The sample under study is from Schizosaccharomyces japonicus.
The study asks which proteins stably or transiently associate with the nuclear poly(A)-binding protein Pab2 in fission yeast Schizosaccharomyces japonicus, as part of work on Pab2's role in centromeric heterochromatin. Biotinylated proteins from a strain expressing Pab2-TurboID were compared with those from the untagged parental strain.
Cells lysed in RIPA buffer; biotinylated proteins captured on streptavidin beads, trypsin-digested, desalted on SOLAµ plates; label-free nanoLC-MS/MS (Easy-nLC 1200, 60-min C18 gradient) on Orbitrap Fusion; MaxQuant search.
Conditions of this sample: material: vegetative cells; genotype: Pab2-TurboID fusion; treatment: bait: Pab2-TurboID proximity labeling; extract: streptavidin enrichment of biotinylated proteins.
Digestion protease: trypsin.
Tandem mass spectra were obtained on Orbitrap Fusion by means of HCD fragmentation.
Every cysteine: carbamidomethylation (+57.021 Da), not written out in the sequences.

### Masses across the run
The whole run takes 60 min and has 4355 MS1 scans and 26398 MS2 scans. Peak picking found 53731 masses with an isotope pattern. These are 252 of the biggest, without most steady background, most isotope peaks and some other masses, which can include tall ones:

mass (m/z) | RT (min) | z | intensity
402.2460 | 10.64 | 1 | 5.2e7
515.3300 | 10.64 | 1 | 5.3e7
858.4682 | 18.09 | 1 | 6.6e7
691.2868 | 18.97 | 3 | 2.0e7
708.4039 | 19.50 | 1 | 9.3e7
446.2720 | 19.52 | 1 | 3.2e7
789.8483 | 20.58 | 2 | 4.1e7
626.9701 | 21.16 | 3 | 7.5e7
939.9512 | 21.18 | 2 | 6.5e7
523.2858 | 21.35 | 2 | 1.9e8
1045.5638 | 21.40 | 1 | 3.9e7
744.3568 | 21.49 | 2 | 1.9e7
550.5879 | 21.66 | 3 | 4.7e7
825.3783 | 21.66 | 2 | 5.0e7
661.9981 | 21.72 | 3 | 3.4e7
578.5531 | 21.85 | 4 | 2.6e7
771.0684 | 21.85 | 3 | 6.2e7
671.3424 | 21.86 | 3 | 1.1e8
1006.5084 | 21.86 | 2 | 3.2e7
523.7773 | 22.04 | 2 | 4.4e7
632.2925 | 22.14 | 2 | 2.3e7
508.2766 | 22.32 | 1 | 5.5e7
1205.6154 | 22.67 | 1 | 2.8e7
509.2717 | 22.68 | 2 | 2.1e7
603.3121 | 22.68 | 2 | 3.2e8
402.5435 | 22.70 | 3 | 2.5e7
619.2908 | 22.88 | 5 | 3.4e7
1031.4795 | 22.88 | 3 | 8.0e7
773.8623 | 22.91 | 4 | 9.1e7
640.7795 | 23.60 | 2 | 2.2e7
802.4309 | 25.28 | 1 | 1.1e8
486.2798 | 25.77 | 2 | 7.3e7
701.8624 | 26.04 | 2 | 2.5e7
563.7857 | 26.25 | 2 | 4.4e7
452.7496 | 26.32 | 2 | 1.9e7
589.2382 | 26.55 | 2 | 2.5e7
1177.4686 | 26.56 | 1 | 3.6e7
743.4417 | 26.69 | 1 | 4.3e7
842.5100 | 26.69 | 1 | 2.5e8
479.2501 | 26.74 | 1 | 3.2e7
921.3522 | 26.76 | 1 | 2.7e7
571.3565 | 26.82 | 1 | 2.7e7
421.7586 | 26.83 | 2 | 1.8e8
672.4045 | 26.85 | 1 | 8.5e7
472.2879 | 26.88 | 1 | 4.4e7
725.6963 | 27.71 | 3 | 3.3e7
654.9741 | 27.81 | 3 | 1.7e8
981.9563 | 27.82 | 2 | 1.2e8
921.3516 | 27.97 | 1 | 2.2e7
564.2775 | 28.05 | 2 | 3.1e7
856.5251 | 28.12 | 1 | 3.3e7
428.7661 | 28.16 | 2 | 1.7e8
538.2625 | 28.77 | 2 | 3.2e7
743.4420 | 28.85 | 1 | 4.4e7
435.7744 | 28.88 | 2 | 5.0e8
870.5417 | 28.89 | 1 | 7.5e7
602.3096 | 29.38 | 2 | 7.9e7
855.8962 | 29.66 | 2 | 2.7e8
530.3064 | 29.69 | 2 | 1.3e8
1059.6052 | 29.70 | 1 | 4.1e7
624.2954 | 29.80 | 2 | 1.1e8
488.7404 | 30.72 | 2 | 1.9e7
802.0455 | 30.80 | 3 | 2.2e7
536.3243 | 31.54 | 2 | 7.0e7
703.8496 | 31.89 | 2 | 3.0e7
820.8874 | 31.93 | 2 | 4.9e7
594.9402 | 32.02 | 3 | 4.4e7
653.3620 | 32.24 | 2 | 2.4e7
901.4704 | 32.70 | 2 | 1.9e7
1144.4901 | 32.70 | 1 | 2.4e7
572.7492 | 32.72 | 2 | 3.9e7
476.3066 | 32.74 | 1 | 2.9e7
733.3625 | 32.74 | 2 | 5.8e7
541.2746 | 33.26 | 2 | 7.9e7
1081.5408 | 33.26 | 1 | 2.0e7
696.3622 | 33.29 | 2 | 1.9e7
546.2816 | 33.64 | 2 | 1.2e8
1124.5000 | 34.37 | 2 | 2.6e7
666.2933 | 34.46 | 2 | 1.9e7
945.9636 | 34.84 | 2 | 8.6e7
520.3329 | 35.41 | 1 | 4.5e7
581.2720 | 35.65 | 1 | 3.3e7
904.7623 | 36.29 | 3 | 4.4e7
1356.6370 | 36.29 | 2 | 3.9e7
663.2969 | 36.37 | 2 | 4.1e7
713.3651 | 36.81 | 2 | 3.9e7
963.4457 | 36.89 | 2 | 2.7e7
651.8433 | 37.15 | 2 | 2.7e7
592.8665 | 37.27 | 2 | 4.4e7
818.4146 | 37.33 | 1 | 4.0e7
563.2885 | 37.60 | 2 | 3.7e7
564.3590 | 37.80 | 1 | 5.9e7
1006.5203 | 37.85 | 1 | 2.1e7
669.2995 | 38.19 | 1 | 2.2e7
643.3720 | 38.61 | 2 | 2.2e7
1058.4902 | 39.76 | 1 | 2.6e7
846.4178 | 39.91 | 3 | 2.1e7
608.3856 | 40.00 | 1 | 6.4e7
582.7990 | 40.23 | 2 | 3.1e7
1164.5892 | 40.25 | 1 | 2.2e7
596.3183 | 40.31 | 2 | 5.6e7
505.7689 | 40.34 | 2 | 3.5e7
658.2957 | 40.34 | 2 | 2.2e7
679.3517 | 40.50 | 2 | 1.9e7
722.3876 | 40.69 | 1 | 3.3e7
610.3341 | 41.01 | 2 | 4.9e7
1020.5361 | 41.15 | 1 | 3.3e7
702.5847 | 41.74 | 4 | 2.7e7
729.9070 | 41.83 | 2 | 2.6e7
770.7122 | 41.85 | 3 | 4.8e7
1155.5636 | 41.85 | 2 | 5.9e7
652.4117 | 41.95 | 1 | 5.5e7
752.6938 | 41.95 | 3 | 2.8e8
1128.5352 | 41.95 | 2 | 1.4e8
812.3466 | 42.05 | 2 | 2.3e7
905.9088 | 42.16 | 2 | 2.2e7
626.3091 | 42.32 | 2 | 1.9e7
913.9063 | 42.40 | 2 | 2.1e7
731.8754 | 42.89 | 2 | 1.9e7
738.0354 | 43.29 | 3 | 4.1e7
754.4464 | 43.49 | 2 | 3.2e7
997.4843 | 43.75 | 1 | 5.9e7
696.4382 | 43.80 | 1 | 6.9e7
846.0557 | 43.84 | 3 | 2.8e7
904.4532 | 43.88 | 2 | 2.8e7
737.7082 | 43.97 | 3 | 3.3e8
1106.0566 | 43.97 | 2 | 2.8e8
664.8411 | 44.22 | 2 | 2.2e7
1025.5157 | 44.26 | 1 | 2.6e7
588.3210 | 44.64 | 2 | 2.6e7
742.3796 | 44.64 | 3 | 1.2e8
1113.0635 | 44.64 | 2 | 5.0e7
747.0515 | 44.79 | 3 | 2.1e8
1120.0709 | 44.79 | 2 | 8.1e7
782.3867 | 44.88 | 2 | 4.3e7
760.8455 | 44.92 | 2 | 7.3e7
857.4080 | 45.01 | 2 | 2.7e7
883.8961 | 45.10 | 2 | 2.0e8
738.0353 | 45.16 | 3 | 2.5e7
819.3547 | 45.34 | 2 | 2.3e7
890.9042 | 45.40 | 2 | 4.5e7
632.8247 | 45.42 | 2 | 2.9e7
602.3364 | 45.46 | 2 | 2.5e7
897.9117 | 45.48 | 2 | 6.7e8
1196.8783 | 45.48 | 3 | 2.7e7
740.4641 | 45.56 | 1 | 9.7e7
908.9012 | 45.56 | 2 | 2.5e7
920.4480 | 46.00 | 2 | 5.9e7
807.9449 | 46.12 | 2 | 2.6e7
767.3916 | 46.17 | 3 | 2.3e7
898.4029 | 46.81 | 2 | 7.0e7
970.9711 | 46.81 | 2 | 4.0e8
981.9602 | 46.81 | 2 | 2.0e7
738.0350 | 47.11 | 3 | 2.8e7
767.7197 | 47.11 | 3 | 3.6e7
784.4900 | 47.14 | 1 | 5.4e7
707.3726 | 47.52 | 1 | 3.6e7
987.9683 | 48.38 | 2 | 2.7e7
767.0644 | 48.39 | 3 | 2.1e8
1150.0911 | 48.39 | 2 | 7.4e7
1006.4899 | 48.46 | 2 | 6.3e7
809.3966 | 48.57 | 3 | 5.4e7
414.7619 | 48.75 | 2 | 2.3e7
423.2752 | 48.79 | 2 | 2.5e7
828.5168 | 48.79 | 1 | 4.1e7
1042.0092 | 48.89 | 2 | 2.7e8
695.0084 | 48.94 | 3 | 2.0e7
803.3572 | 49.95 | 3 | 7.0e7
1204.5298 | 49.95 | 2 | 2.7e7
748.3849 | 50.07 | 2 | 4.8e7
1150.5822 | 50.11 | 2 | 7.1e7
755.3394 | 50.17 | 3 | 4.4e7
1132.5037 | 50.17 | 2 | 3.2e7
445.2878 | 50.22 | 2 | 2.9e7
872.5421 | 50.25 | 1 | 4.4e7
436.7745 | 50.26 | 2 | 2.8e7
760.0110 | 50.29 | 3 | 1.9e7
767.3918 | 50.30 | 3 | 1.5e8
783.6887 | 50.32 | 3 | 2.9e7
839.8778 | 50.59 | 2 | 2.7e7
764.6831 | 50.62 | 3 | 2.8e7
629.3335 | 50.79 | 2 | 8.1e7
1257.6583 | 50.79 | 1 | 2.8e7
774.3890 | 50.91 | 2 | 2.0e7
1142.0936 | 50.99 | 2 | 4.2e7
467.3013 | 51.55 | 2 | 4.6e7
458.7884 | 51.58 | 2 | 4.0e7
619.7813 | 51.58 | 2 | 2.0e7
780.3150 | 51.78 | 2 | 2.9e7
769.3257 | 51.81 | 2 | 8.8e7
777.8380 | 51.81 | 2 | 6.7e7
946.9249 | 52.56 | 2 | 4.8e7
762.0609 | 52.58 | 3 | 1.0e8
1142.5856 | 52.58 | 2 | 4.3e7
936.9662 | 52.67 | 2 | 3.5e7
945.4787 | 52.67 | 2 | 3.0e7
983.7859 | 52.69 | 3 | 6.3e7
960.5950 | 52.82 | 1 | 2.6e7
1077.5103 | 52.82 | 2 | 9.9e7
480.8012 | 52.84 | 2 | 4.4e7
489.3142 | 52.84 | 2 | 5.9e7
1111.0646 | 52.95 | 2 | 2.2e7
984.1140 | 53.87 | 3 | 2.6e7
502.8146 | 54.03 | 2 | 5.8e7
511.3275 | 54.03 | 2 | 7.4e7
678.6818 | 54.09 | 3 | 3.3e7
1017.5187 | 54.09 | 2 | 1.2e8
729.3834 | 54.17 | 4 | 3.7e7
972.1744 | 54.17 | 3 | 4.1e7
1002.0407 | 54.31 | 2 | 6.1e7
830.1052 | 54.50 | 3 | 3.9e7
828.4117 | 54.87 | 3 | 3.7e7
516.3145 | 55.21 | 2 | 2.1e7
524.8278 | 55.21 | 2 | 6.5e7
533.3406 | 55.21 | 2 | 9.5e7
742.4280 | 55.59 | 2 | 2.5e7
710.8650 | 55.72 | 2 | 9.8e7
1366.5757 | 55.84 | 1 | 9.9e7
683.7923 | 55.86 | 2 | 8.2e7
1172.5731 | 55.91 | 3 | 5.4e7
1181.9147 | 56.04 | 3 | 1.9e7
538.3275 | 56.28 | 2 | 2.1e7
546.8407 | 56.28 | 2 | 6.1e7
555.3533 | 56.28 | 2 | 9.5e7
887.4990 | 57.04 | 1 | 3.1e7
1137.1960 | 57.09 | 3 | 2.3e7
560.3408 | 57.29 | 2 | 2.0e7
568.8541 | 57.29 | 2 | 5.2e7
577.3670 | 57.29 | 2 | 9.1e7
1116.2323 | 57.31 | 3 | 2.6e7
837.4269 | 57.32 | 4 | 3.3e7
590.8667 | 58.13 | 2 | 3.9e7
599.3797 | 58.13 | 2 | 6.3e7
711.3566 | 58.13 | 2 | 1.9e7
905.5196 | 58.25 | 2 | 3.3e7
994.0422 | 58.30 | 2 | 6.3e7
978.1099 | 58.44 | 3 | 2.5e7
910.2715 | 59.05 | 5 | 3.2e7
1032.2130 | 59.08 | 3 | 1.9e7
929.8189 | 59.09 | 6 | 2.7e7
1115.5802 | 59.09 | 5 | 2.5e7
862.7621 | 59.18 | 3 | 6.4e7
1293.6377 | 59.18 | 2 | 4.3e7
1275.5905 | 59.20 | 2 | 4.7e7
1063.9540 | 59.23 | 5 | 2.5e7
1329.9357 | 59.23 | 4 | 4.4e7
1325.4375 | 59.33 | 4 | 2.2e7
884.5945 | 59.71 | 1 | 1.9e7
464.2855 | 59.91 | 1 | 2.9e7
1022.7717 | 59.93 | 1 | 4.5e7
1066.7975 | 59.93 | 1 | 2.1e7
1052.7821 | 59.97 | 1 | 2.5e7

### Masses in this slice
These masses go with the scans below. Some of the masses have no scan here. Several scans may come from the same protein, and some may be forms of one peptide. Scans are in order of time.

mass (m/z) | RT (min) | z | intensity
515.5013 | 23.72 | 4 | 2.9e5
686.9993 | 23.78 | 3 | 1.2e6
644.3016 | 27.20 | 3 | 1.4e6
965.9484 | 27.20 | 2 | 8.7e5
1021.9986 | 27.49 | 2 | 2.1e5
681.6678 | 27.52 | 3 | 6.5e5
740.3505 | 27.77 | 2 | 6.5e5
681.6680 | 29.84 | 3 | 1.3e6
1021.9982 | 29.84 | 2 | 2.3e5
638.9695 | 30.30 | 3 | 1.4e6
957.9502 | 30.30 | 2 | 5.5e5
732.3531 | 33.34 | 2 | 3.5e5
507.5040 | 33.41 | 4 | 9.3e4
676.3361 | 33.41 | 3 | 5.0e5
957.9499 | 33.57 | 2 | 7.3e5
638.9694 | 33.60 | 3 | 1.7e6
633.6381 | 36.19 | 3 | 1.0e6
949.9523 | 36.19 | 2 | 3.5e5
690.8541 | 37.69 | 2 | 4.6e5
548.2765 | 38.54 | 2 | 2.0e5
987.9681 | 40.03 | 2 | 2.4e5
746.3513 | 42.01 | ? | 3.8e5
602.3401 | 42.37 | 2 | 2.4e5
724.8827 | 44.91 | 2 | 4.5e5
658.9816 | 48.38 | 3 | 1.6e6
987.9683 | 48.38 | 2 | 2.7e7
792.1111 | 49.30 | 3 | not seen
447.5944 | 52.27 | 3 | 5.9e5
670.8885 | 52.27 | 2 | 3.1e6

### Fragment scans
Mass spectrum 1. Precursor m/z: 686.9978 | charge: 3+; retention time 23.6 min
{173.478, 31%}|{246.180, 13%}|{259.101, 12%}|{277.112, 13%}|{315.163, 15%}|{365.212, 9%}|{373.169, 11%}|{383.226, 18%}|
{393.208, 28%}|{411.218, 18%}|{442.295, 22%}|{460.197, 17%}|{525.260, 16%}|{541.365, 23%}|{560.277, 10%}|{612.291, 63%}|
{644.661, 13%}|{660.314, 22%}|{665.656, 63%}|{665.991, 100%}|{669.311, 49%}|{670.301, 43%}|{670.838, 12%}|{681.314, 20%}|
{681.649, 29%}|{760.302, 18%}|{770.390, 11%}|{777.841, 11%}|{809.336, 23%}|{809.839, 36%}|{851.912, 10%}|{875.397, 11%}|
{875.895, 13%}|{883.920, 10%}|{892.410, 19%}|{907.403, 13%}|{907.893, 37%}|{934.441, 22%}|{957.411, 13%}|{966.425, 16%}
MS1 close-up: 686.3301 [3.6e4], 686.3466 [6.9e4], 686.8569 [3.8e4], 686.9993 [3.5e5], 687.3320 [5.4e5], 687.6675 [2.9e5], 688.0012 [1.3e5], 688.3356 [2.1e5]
Best candidate: KM[Oxidation]EDLSPSTHNM[Oxidation]DVPVVK (confidence 60%)
Assigned peaks: y2 = 246.180 | y7-H2O++ = 393.208 | y4 = 442.295 | y5 = 541.365 | precursor-NH3+++ = 681.314 | precursor-NH3+++ iso1 = 681.649 | y14++ = 770.390 | b14++ = 809.336 | b14++ iso1 = 809.839 | y16-NH3++ = 883.920 | y16++ = 892.410 | b16++ = 907.403

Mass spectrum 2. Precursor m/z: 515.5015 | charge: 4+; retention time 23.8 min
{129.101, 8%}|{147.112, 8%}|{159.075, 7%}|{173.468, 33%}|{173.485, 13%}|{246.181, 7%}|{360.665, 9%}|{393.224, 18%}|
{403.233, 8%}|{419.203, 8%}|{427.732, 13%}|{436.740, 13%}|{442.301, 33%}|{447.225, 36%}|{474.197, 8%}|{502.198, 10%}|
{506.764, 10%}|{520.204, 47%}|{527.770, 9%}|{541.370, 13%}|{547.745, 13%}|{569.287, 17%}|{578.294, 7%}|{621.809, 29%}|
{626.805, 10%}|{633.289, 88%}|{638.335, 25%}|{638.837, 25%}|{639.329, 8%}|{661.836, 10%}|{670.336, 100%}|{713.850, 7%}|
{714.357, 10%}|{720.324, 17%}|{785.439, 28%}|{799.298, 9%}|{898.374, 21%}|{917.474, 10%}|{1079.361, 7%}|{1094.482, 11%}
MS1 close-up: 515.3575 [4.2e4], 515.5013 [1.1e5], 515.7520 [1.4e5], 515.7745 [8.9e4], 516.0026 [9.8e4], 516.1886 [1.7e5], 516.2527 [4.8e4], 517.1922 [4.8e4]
Best candidate: KM[Oxidation]EDLSPSTHNM[Oxidation]DVPVVK (confidence 99%)
Assigned peaks: y1-H2O = 129.101 | y1 = 147.112 | y2 = 246.181 | b6++ = 360.665 | y4 = 442.301 | y12+++ = 447.225 | b4-H2O = 502.198 | b4 = 520.204 | y9++ = 527.770 | y5 = 541.370 | y10-H2O++ = 569.287 | y10++ = 578.294 | y11++ = 621.809 | b5 = 633.289 | y12-CH4SO++ = 638.335 | y12-CH4SO++ iso1 = 638.837 | y12++ = 670.336 | y13++ = 713.850 | y13++ iso1 = 714.357 | b6 = 720.324 | y8 = 917.474

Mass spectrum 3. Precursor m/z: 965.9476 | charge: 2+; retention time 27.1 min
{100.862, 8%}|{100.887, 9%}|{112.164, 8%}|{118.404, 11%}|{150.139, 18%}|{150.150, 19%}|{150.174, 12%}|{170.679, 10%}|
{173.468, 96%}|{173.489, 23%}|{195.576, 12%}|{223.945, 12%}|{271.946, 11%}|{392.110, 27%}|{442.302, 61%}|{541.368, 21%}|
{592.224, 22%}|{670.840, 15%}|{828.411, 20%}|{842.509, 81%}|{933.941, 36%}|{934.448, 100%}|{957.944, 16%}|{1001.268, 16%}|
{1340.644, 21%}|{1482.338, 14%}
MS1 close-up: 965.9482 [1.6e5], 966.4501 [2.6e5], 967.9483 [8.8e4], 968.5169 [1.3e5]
Relative to scan 2, this peptide measures about 128.10 Da lighter. Recurring here: scan 2's y4 and y5. Shifted by that mass: scan 2's b4 to 392.110 (b3 here), b6 to 592.224 (b5 here).
Best candidate: M[Oxidation]EDLSPSTHNM[Oxidation]DVPVVK (confidence 90%)
Assigned peaks: b3 = 392.110 | y4 = 442.302 | y5 = 541.368 | b5 = 592.224

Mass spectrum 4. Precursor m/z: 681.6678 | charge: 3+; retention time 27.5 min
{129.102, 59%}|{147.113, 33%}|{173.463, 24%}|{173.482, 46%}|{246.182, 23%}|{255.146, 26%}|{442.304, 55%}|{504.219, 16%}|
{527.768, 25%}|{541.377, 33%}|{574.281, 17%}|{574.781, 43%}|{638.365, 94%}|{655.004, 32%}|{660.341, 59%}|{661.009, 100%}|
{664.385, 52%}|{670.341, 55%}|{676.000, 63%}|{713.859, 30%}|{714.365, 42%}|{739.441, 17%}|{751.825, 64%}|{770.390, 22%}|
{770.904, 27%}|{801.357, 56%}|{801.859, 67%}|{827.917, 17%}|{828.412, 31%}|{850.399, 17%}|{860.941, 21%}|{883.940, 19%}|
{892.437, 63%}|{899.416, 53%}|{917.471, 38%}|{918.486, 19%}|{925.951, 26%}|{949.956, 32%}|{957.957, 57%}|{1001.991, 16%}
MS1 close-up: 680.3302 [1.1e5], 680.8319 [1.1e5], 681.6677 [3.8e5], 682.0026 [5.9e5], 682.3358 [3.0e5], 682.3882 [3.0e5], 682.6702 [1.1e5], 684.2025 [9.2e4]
Compared with scan 2, the neutral mass is about 16.00 Da lighter. Recurring here: scan 2's y1, y2, y4, y5, y8, y9++, y12++ and y13++. Moved by the same mass: that scan's b4 to 504.219.
Best candidate: KMEDLSPSTHNM[Oxidation]DVPVVK (confidence 99%)
Assigned peaks: y1-H2O = 129.102 | y1 = 147.113 | y2 = 246.182 | y4 = 442.304 | b4 = 504.219 | y9++ = 527.768 | y5 = 541.377 | precursor-CH4SO+++ = 660.341 | y12++ = 670.341 | precursor-NH3+++ = 676.000 | y13++ = 713.859 | y13++ iso1 = 714.365 | y7-CH4SO = 739.441 | b13++ = 751.825 | y14++ = 770.390 | b14++ = 801.357 | b14++ iso1 = 801.859 | y15++ = 827.917 | y15++ iso1 = 828.412 | y16++ = 892.437 | b16++ = 899.416 | y8 = 917.471 | y17-CH4SO++ = 925.951 | y17++ = 957.957

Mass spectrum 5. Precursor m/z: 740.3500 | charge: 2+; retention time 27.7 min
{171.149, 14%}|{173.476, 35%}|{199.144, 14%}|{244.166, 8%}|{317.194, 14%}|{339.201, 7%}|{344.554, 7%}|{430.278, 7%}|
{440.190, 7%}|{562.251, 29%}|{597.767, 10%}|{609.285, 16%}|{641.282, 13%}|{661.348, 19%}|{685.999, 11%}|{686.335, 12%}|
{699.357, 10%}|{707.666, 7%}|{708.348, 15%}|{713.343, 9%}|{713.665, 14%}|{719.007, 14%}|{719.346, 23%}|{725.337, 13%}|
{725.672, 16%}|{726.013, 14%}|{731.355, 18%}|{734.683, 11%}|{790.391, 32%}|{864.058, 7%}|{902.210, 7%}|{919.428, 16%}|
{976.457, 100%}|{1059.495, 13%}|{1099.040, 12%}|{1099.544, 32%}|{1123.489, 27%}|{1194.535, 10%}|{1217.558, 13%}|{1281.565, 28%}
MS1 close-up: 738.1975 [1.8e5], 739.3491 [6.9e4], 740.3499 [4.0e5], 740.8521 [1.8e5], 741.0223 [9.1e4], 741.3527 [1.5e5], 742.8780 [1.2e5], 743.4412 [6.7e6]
Best candidate: VVSAM[Oxidation]GEECALAAR (confidence 99%)
Assigned peaks: a2 = 171.149 | b2 = 199.144 | y3 = 317.194 | b4-H2O = 339.201 | y4 = 430.278 | y10++ = 562.251 | y11++ = 597.767 | y12-CH4SO++ = 609.285 | y12++ = 641.282 | y6 = 661.348 | precursor-H2O++ = 731.355 | y7 = 790.391 | y8 = 919.428 | y9 = 976.457 | y10-CH4SO = 1059.495 | y10 = 1123.489 | y11 = 1194.535 | y12-CH4SO = 1217.558 | y12 = 1281.565

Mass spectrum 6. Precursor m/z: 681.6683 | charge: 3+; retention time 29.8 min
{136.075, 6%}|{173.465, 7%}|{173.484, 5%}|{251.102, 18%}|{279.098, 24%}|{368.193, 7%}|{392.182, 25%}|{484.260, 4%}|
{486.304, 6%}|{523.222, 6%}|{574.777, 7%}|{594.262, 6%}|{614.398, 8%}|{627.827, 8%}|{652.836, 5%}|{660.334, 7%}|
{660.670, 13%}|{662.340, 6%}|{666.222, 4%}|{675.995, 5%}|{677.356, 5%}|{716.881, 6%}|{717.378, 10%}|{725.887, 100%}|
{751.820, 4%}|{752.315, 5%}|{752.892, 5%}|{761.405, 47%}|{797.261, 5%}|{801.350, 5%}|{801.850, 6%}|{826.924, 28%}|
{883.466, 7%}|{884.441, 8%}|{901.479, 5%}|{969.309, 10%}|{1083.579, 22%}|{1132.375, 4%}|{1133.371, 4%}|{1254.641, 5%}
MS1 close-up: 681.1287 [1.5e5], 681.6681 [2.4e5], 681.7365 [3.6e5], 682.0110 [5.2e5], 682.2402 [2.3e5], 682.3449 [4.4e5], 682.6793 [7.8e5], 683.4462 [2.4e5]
Best candidate: KM[Oxidation]EDLSPSTHNMDVPVVK (confidence 90%)
Assigned peaks: precursor-CH4SO+++ = 660.334 | precursor-CH4SO+++ iso1 = 660.670 | y12++ = 662.340 | precursor-NH3+++ = 675.995 | b13++ = 751.820 | b13++ iso1 = 752.315 | b14++ = 801.350 | b14++ iso1 = 801.850 | y8-H2O = 883.466 | y16++ = 884.441 | y8 = 901.479
Looks chimeric with: DYLMAPVGNPEGADKPNKK, 3+, precursor 682.01. Ions: b2 = 279.098 | b3 = 392.182 | y4 = 486.304 | b4 = 523.222 | b5 = 594.262 | y5 = 614.398 | y10 = 1083.579 | y12 = 1254.641

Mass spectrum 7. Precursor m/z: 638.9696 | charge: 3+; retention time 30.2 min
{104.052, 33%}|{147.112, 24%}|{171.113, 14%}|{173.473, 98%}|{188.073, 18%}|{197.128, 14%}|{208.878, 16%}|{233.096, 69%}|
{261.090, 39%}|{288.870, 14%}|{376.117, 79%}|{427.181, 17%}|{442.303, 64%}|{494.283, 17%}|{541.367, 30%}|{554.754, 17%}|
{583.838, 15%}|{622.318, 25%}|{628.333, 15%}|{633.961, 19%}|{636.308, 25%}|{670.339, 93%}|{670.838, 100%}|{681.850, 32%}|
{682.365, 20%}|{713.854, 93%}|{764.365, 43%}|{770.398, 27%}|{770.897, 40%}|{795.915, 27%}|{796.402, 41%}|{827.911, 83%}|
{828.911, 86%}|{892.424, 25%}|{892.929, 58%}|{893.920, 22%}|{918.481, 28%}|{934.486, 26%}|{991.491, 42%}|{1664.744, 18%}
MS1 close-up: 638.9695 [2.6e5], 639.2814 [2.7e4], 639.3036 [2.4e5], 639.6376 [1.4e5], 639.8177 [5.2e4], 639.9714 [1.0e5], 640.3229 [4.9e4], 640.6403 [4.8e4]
Compared with scan 3, the neutral mass is about 15.99 Da lighter. Recurring here: that scan's y4 and y5. Shifted by that mass: that scan's b3 to 376.117.
Best candidate: MEDLSPSTHNM[Oxidation]DVPVVK (confidence 99%)
Assigned peaks: imm. M = 104.052 | y1 = 147.112 | internal VP = 197.128 | a2 = 233.096 | b2 = 261.090 | b3 = 376.117 | y4 = 442.303 | y5 = 541.367 | y12++ = 670.339 | y12++ iso1 = 670.838 | y13-CH4SO++ = 681.850 | y13++ = 713.854 | y14++ = 770.398 | y14++ iso1 = 770.897 | y15-CH4SO++ = 795.915 | y15++ = 827.911 | y16++ = 892.424

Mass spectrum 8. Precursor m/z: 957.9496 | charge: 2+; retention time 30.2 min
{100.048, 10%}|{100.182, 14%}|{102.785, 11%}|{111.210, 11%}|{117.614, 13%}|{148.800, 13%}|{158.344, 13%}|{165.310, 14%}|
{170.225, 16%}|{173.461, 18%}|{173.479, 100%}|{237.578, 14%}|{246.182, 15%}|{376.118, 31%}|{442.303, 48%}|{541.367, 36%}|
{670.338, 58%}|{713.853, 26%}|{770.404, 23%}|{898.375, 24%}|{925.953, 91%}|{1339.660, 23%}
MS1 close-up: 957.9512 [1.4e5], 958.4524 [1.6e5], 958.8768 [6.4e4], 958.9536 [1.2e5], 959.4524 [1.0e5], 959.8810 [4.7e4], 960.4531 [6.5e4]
Same neutral mass as scan 7, in a different charge state and at about the same time. Shared peaks include scan 7's b3, y4, y5, y12++, y13++ and y14++.
Best candidate: MEDLSPSTHNM[Oxidation]DVPVVK (confidence 90%)
Assigned peaks: y2 = 246.182 | b3 = 376.118 | y4 = 442.303 | y5 = 541.367 | y12++ = 670.338 | y13++ = 713.853 | y14++ = 770.404 | precursor-CH4SO++ = 925.953 | y12 = 1339.660

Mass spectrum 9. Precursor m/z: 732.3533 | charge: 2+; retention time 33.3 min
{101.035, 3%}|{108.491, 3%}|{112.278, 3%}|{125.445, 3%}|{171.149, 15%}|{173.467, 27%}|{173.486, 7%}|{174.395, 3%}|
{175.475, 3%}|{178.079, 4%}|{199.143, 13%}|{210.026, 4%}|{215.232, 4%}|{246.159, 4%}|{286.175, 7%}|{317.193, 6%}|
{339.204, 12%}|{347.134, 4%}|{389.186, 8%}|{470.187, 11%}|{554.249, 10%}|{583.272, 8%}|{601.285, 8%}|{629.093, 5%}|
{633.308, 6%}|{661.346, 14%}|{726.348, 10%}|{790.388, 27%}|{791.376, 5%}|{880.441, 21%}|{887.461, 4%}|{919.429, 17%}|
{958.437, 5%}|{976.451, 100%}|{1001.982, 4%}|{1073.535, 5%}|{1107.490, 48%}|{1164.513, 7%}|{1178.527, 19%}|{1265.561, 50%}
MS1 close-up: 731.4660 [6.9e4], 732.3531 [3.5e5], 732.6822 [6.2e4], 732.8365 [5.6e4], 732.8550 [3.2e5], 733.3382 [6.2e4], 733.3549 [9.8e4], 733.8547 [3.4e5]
Compared with scan 5, this peptide measures about 15.99 Da lighter. The peaks in common include scan 5's b2, y3, y6, y7, y8 and y9. Shifted by that mass, divided by the ion's charge: scan 5's y10 to 1107.490, y10++ to 554.249, y11 to 1178.527, y12 to 1265.561.
Best candidate: VVSAMGEECALAAR (confidence 99%)
Assigned peaks: a2 = 171.149 | b2 = 199.143 | y2 = 246.159 | b3 = 286.175 | y3 = 317.193 | b4-H2O = 339.204 | internal VSAM = 389.186 | y10++ = 554.249 | y6 = 661.346 | y7 = 790.388 | y8 = 919.429 | y9-H2O = 958.437 | y9 = 976.451 | y10 = 1107.490 | y11 = 1178.527 | y12 = 1265.561

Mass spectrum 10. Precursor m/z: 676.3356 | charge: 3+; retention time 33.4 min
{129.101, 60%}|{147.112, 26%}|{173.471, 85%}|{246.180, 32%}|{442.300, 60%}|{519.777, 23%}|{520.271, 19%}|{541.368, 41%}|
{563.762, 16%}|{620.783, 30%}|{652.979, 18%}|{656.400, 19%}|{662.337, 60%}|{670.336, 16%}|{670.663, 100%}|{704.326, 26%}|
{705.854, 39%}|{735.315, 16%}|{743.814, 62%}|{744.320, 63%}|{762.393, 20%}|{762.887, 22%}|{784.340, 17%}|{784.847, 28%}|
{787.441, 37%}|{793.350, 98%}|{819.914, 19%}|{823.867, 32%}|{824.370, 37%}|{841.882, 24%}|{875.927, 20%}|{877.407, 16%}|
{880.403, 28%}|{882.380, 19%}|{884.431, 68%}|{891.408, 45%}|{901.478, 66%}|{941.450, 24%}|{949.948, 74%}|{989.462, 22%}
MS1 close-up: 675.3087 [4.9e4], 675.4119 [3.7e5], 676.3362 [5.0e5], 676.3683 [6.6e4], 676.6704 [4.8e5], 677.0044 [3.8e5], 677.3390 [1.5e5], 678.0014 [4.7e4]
Against scan 4, this peptide measures about 16.00 Da lighter. The peaks in common include scan 4's y1, y2, y4 and y5. Moved by the same mass, divided by the ion's charge: scan 4's b13++ to 743.814, b14++ to 793.350, b16++ to 891.408, y8 to 901.478, y9++ to 519.777.
Best candidate: KMEDLSPSTHNMDVPVVK (confidence 99%)
Assigned peaks: y1-H2O = 129.101 | y1 = 147.112 | y2 = 246.180 | y4 = 442.300 | y9++ = 519.777 | y5 = 541.368 | b10++ = 563.762 | b11++ = 620.783 | y6 = 656.400 | y12++ = 662.337 | precursor-H2O+++ = 670.336 | precursor-NH3+++ = 670.663 | b6 = 704.326 | y13++ = 705.854 | b13++ = 743.814 | b13++ iso1 = 744.320 | y14++ = 762.393 | y14++ iso1 = 762.887 | b14-NH3++ = 784.847 | y7 = 787.441 | b14++ = 793.350 | y15++ = 819.914 | b15++ = 841.882 | y16-NH3++ = 875.927 | y16++ = 884.431 | b16++ = 891.408 | y8 = 901.478 | y17++ = 949.948 | b9 = 989.462

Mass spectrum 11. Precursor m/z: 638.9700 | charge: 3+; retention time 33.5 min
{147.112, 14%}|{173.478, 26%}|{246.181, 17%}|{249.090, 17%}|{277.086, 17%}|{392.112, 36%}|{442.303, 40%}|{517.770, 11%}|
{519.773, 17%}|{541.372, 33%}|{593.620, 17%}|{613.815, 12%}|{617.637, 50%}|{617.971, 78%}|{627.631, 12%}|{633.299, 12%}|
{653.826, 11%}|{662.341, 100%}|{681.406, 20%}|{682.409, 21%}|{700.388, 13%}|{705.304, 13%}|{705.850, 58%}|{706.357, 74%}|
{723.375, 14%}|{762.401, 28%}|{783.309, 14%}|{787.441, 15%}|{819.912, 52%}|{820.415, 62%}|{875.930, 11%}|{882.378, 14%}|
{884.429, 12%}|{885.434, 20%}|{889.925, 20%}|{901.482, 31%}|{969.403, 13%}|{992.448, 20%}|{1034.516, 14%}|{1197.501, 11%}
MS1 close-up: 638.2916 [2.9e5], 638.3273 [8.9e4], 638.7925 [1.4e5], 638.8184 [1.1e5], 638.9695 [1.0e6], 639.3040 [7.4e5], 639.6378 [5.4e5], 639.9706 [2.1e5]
The same precursor as scan 7, but 3 min later. A modification may sit on another residue here, which would move the fragments between the two sites. The peaks in common include scan 7's y1, y4 and y5.
Best candidate: M[Oxidation]EDLSPSTHNMDVPVVK (confidence 99%)
Assigned peaks: y1 = 147.112 | y2 = 246.181 | a2 = 249.090 | b2 = 277.086 | b3 = 392.112 | y4 = 442.303 | y9++ = 519.773 | y5 = 541.372 | y11++ = 613.815 | precursor-CH4SO+++ = 617.637 | precursor-CH4SO+++ iso1 = 617.971 | precursor-NH3+++ = 633.299 | y12-NH3++ = 653.826 | y12++ = 662.341 | y13++ = 705.850 | y13++ iso1 = 706.357 | y14++ = 762.401 | y7 = 787.441 | y15++ = 819.912 | y15++ iso1 = 820.415 | y16-NH3++ = 875.930 | y16++ = 884.429 | y8 = 901.482

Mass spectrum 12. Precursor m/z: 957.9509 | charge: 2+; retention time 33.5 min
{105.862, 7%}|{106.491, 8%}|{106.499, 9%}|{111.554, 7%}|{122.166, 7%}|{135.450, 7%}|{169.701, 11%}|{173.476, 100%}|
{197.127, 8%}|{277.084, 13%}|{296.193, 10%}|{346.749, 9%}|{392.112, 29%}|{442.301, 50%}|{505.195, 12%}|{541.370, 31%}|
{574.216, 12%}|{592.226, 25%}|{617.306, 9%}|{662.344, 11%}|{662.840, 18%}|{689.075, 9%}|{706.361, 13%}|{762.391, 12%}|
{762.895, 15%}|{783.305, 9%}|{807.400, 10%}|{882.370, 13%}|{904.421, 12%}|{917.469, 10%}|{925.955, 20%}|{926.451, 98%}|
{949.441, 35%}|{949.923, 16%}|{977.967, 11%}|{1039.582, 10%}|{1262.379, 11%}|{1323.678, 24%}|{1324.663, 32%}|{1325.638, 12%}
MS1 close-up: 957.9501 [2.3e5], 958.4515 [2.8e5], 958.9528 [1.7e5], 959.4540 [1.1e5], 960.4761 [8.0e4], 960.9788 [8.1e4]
Same neutral mass as scan 11, in a different charge state and at about the same time. The peaks in common include scan 11's b2, b3, y4, y5, y12++ and y14++.
Best candidate: M[Oxidation]EDLSPSTHNMDVPVVK (confidence 90%)
Assigned peaks: b2 = 277.084 | b3 = 392.112 | y4 = 442.301 | b4 = 505.195 | y5 = 541.370 | b5-H2O = 574.216 | b5 = 592.226 | y12++ = 662.344 | y12++ iso1 = 662.840 | y14++ = 762.391 | y14++ iso1 = 762.895 | precursor-CH4SO++ = 925.955 | precursor-NH3++ = 949.441 | y12 = 1323.678

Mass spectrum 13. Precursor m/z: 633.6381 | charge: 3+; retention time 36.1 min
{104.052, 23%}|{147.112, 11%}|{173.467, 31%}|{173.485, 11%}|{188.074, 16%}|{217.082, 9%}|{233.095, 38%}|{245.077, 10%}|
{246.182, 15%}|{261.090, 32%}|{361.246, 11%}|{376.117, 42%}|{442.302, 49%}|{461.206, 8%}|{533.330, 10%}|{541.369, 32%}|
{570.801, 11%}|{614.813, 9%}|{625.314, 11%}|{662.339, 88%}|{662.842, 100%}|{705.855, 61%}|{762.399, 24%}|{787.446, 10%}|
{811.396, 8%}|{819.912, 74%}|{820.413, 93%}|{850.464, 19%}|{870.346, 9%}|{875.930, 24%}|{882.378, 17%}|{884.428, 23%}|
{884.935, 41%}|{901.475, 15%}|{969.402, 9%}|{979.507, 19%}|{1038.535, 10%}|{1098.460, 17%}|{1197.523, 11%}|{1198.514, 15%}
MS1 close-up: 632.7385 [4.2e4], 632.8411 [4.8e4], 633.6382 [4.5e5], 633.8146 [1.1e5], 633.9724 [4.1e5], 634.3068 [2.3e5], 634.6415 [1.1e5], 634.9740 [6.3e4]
Compared with scan 8, the neutral mass is about 15.99 Da lighter. Shared peaks include scan 8's b3, y2, y4 and y5. Shifted by that mass, divided by the ion's charge: that scan's y12++ to 662.339, y13++ to 705.855, y14++ to 762.399.
Best candidate: MEDLSPSTHNMDVPVVK (confidence 99%)
Assigned peaks: imm. M = 104.052 | y1 = 147.112 | internal ED-CO = 217.082 | a2 = 233.095 | internal ED = 245.077 | y2 = 246.182 | b2 = 261.090 | b3 = 376.117 | y4 = 442.302 | y5 = 541.369 | y12++ = 662.339 | y12++ iso1 = 662.842 | y13++ = 705.855 | y14++ = 762.399 | y7 = 787.446 | y15-NH3++ = 811.396 | y15++ = 819.912 | y15++ iso1 = 820.413 | y16-NH3++ = 875.930 | y16++ = 884.428 | y16++ iso1 = 884.935 | y8 = 901.475 | y9 = 1038.535

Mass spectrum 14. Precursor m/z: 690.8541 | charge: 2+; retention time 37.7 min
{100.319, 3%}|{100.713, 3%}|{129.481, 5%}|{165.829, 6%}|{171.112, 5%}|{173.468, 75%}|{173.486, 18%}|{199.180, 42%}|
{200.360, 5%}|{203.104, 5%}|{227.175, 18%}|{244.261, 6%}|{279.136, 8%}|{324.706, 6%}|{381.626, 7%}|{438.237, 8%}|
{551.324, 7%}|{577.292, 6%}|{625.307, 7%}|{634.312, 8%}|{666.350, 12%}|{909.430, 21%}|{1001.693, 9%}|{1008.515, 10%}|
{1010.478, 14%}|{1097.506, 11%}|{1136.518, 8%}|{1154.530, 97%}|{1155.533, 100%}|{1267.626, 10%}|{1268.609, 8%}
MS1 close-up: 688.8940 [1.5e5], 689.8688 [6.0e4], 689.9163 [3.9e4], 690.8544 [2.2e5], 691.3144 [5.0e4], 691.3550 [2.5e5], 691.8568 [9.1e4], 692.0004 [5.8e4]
Best candidate: ILGSTNEDLSGFK (confidence 99%)
Assigned peaks: internal LG = 171.112 | a2 = 199.180 | b2 = 227.175 | y4 = 438.237 | y5 = 551.324 | y12-H2O++ = 625.307 | y12++ = 634.312 | y6 = 666.350 | y8 = 909.430 | y9 = 1010.478 | y10 = 1097.506 | y11-H2O = 1136.518 | y11 = 1154.530 | y11 iso1 = 1155.533 | y12 = 1267.626

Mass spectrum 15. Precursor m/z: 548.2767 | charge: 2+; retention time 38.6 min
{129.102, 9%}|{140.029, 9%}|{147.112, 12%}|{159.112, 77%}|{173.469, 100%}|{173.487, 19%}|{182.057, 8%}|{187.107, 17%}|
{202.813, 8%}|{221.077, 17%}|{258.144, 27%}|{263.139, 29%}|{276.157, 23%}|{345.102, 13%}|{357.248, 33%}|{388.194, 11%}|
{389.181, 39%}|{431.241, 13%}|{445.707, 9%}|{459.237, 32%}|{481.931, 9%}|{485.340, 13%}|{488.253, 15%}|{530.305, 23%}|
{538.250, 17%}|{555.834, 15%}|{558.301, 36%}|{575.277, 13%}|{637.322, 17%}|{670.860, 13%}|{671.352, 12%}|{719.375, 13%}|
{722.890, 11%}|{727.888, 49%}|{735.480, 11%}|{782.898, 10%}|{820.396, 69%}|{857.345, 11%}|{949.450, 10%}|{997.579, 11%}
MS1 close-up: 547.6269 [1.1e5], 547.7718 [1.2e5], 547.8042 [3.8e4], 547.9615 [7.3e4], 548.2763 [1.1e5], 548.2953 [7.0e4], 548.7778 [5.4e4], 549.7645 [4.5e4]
Best candidate: [Gln->pyro-Glu]-QPIHVFDEK (confidence 45%)
Assigned peaks: y1-H2O = 129.102 | y1 = 147.112 | y2-H2O = 258.144 | y2 = 276.157 | a4 = 431.241 | b4 = 459.237 | a5 = 530.305 | y4 = 538.250 | b5 = 558.301 | y5 = 637.322 | b7 = 820.396 | b8 = 949.450

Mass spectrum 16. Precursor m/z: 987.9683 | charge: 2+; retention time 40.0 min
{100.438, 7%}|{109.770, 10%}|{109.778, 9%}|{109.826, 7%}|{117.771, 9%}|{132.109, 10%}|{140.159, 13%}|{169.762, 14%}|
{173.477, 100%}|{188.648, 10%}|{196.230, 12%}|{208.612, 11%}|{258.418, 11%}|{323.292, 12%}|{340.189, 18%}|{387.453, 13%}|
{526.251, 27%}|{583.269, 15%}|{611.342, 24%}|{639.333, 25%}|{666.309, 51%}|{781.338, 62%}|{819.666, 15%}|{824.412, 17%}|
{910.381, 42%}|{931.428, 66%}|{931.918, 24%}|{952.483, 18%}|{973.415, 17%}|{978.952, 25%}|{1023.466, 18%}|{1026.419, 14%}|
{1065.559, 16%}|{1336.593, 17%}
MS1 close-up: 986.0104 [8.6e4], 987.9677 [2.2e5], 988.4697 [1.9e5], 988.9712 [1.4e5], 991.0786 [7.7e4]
Best candidate: LPEGELGQQIEDGFEEGK (confidence 99%)
Assigned peaks: b3 = 340.189 | b5 = 526.251 | internal PEGELG = 583.269 | a6 = 611.342 | b6 = 639.333 | y6 = 666.309 | y7 = 781.338 | b8 = 824.412 | y8 = 910.381 | y17++ = 931.428 | b9 = 952.483 | y9 = 1023.466 | b10 = 1065.559 | y12 = 1336.593

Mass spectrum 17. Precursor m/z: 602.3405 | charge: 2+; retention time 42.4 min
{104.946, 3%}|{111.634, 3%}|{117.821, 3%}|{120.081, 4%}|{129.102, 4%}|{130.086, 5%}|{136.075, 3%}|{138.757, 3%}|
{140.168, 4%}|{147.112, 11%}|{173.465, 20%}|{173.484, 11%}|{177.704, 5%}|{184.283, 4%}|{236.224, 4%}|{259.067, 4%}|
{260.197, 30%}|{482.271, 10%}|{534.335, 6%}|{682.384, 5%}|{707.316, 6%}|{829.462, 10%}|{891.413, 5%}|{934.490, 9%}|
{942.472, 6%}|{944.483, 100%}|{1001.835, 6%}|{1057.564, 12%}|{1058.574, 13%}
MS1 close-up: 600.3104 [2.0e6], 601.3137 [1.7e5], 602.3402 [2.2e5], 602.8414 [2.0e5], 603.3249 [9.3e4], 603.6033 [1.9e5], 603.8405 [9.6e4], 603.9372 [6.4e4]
Best candidate: IRPDSIFDIK (confidence 99%)
Assigned peaks: imm. F = 120.081 | y1-H2O = 129.102 | y1-NH3 = 130.086 | y1 = 147.112 | y2 = 260.197 | b4 = 482.271 | b6 = 682.384 | b7 = 829.462 | y8 = 934.490 | b8 = 944.483 | b9 = 1057.564 | b9 iso1 = 1058.574

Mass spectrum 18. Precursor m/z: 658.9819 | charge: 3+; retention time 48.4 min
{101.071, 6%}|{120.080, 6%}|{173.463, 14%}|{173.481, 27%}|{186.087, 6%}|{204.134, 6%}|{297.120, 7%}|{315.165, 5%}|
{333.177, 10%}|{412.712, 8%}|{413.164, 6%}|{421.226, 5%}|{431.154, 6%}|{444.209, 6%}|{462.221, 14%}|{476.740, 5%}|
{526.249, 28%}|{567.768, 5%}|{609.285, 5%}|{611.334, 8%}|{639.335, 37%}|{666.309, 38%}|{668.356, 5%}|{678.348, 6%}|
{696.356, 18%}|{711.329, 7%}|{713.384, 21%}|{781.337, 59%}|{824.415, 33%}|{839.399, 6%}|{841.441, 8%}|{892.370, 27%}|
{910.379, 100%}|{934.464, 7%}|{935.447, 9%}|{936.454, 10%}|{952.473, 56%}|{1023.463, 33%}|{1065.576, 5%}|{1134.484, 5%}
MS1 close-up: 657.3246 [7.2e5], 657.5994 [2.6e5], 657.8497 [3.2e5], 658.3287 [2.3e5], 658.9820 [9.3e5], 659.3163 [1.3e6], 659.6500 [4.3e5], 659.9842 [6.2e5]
The same neutral mass as scan 16, at another charge, but 8 min later. The peaks in common include that scan's b5, b6, b8, b9, y6, y7, y8 and y9.
Best candidate: LPEGELGQQIEDGFEEGK (confidence 98%)
Assigned peaks: imm. Q = 101.071 | imm. F = 120.080 | internal GQ = 186.087 | y2 = 204.134 | y3-H2O = 315.165 | y3 = 333.177 | internal PEGE = 413.164 | y4-H2O = 444.209 | y4 = 462.221 | b5 = 526.249 | y5 = 609.285 | b6 = 639.335 | y6 = 666.309 | b7-H2O = 678.348 | b7 = 696.356 | y7 = 781.337 | b8 = 824.415 | y8-H2O = 892.370 | y8 = 910.379 | b9-H2O = 934.464 | b9-NH3 = 935.447 | b9-NH3 iso1 = 936.454 | b9 = 952.473 | y9 = 1023.463

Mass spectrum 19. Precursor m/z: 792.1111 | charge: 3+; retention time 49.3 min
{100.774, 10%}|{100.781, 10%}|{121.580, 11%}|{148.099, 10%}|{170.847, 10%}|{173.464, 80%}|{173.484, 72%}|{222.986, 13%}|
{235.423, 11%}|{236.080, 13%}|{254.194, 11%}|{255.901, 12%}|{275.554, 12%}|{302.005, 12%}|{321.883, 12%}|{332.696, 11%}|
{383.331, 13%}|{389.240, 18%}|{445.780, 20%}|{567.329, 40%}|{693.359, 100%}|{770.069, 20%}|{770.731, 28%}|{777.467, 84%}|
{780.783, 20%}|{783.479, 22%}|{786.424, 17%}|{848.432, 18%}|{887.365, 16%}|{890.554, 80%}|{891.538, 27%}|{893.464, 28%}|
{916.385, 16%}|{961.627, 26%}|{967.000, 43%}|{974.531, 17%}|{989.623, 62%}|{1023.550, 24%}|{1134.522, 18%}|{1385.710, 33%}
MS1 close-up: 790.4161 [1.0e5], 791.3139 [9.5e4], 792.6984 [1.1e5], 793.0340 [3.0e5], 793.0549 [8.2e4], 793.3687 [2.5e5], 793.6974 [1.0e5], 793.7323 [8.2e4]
Best candidate: RDPVVPLIVPTVNTEHFDVVK (confidence 90%)
Assigned peaks: b6++ = 332.696 | b7++ = 389.240 | b8++ = 445.780 | b5 = 567.329 | y12++ = 693.359 | b7 = 777.467 | b8 = 890.554 | a9 = 961.627 | b9 = 989.623 | y12 = 1385.710

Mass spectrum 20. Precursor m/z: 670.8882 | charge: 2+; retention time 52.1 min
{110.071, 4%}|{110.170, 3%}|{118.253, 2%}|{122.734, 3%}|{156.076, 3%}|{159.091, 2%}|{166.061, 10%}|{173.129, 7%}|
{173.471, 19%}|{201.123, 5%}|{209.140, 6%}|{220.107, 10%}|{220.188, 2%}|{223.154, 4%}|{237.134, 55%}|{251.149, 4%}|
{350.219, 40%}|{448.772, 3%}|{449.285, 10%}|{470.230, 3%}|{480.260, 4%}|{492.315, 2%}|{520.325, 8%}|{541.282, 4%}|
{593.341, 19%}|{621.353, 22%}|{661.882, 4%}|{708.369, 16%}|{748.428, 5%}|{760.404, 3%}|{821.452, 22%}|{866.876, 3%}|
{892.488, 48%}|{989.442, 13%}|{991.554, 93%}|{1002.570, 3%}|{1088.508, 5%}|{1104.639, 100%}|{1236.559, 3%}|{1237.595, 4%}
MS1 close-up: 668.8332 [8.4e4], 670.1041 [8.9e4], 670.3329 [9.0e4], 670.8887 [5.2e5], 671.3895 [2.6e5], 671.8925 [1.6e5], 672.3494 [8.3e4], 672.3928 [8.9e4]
Best candidate: VHIVALDIFTGR (confidence 99%)
Assigned peaks: imm. H = 110.071 | a2 = 209.140 | internal HI-CO = 223.154 | b2 = 237.134 | internal HI = 251.149 | b3 = 350.219 | b4 = 449.285 | y4 = 480.260 | b5 = 520.325 | y5 = 593.341 | y11++ = 621.353 | precursor-H2O++ = 661.882 | y6 = 708.369 | b7 = 748.428 | y7 = 821.452 | y8 = 892.488 | y9 = 991.554 | y10 = 1104.639

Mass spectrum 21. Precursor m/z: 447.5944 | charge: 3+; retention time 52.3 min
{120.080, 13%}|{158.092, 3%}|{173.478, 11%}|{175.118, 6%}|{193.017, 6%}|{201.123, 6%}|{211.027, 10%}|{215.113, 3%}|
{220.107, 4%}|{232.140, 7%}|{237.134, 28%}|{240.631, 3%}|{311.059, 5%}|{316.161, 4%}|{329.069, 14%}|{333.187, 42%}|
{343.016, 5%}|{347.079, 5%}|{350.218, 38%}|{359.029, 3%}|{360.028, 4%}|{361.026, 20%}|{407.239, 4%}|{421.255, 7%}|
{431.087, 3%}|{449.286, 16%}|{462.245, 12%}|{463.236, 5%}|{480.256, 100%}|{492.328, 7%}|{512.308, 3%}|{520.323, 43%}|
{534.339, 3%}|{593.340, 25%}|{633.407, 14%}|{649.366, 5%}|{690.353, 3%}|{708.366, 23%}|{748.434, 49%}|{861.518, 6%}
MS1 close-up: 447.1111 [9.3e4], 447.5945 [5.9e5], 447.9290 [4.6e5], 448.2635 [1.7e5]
The same neutral mass as scan 20, in a different charge state and at about the same time. Recurring here: scan 20's b2, b3, b4, b5, b7, y4, y5 and y6.
Best candidate: VHIVALDIFTGR (confidence 99%)
Assigned peaks: imm. F = 120.080 | y1-NH3 = 158.092 | y1 = 175.118 | y2-NH3 = 215.113 | y2 = 232.140 | b2 = 237.134 | y4++ = 240.631 | y3-NH3 = 316.161 | y3 = 333.187 | b3 = 350.218 | internal HIVA = 421.255 | b4 = 449.286 | y4-H2O = 462.245 | y4 = 480.256 | a5 = 492.328 | b5 = 520.323 | y5 = 593.340 | b6 = 633.407 | y6-H2O = 690.353 | y6 = 708.366 | b7 = 748.434 | b8 = 861.518

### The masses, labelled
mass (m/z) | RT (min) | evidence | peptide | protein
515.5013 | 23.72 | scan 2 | KM[Oxidation]EDLSPSTHNM[Oxidation]DVPVVK | tif51
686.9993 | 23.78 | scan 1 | KM[Oxidation]EDLSPSTHNM[Oxidation]DVPVVK (uncertain) | tif51, if the peptide is right
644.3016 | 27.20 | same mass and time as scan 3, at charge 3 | M[Oxidation]EDLSPSTHNM[Oxidation]DVPVVK | tif51
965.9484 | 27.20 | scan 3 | M[Oxidation]EDLSPSTHNM[Oxidation]DVPVVK | tif51
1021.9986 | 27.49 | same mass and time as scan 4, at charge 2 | KMEDLSPSTHNM[Oxidation]DVPVVK | tif51
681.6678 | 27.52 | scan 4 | KMEDLSPSTHNM[Oxidation]DVPVVK | tif51
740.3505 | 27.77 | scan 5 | VVSAM[Oxidation]GEECALAAR | tif51
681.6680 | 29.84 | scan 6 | KM[Oxidation]EDLSPSTHNMDVPVVK | tif51
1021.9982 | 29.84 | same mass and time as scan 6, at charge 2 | KM[Oxidation]EDLSPSTHNMDVPVVK | tif51
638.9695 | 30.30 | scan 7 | MEDLSPSTHNM[Oxidation]DVPVVK | tif51
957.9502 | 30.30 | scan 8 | MEDLSPSTHNM[Oxidation]DVPVVK | tif51
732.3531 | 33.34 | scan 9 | VVSAMGEECALAAR | tif51
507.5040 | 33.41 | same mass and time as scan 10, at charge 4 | KMEDLSPSTHNMDVPVVK | tif51
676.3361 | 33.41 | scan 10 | KMEDLSPSTHNMDVPVVK | tif51
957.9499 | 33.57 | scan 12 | M[Oxidation]EDLSPSTHNMDVPVVK | tif51
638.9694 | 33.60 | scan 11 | M[Oxidation]EDLSPSTHNMDVPVVK | tif51
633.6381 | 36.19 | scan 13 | MEDLSPSTHNMDVPVVK | tif51
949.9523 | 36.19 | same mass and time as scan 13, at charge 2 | MEDLSPSTHNMDVPVVK | tif51
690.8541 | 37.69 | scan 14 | ILGSTNEDLSGFK | hom2
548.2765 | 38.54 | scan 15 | [Gln->pyro-Glu]-QPIHVFDEK (only a guess) | hom2, if the peptide is right
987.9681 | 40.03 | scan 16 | LPEGELGQQIEDGFEEGK | tif51
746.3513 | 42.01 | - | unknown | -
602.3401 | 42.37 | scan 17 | IRPDSIFDIK | hom2
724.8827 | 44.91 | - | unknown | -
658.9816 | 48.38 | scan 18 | LPEGELGQQIEDGFEEGK | tif51
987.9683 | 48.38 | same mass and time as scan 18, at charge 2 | LPEGELGQQIEDGFEEGK | tif51
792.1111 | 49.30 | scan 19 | RDPVVPLIVPTVNTEHFDVVK | hom2
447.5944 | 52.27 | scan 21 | VHIVALDIFTGR | tif51
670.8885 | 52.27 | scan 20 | VHIVALDIFTGR | tif51

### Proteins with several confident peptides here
- Scans 2, 3, 4, 5, 6, 7, 8, 9, 10, 11, 12, 13, 16, 18, 20 and 21: 5 peptides of Eukaryotic translation initiation factor 5A (tif51, B6K1S7). These scans cover residues 57-86, 115-132 and 138-151 of its 156 residues. Scan 1 may belong here too.
- Scans 14, 17 and 19: 3 peptides of Aspartate-semialdehyde dehydrogenase (hom2, B6JV33). These scans cover residues 112-132, 216-228 and 319-328 of its 357 residues. Scan 15 may belong here too.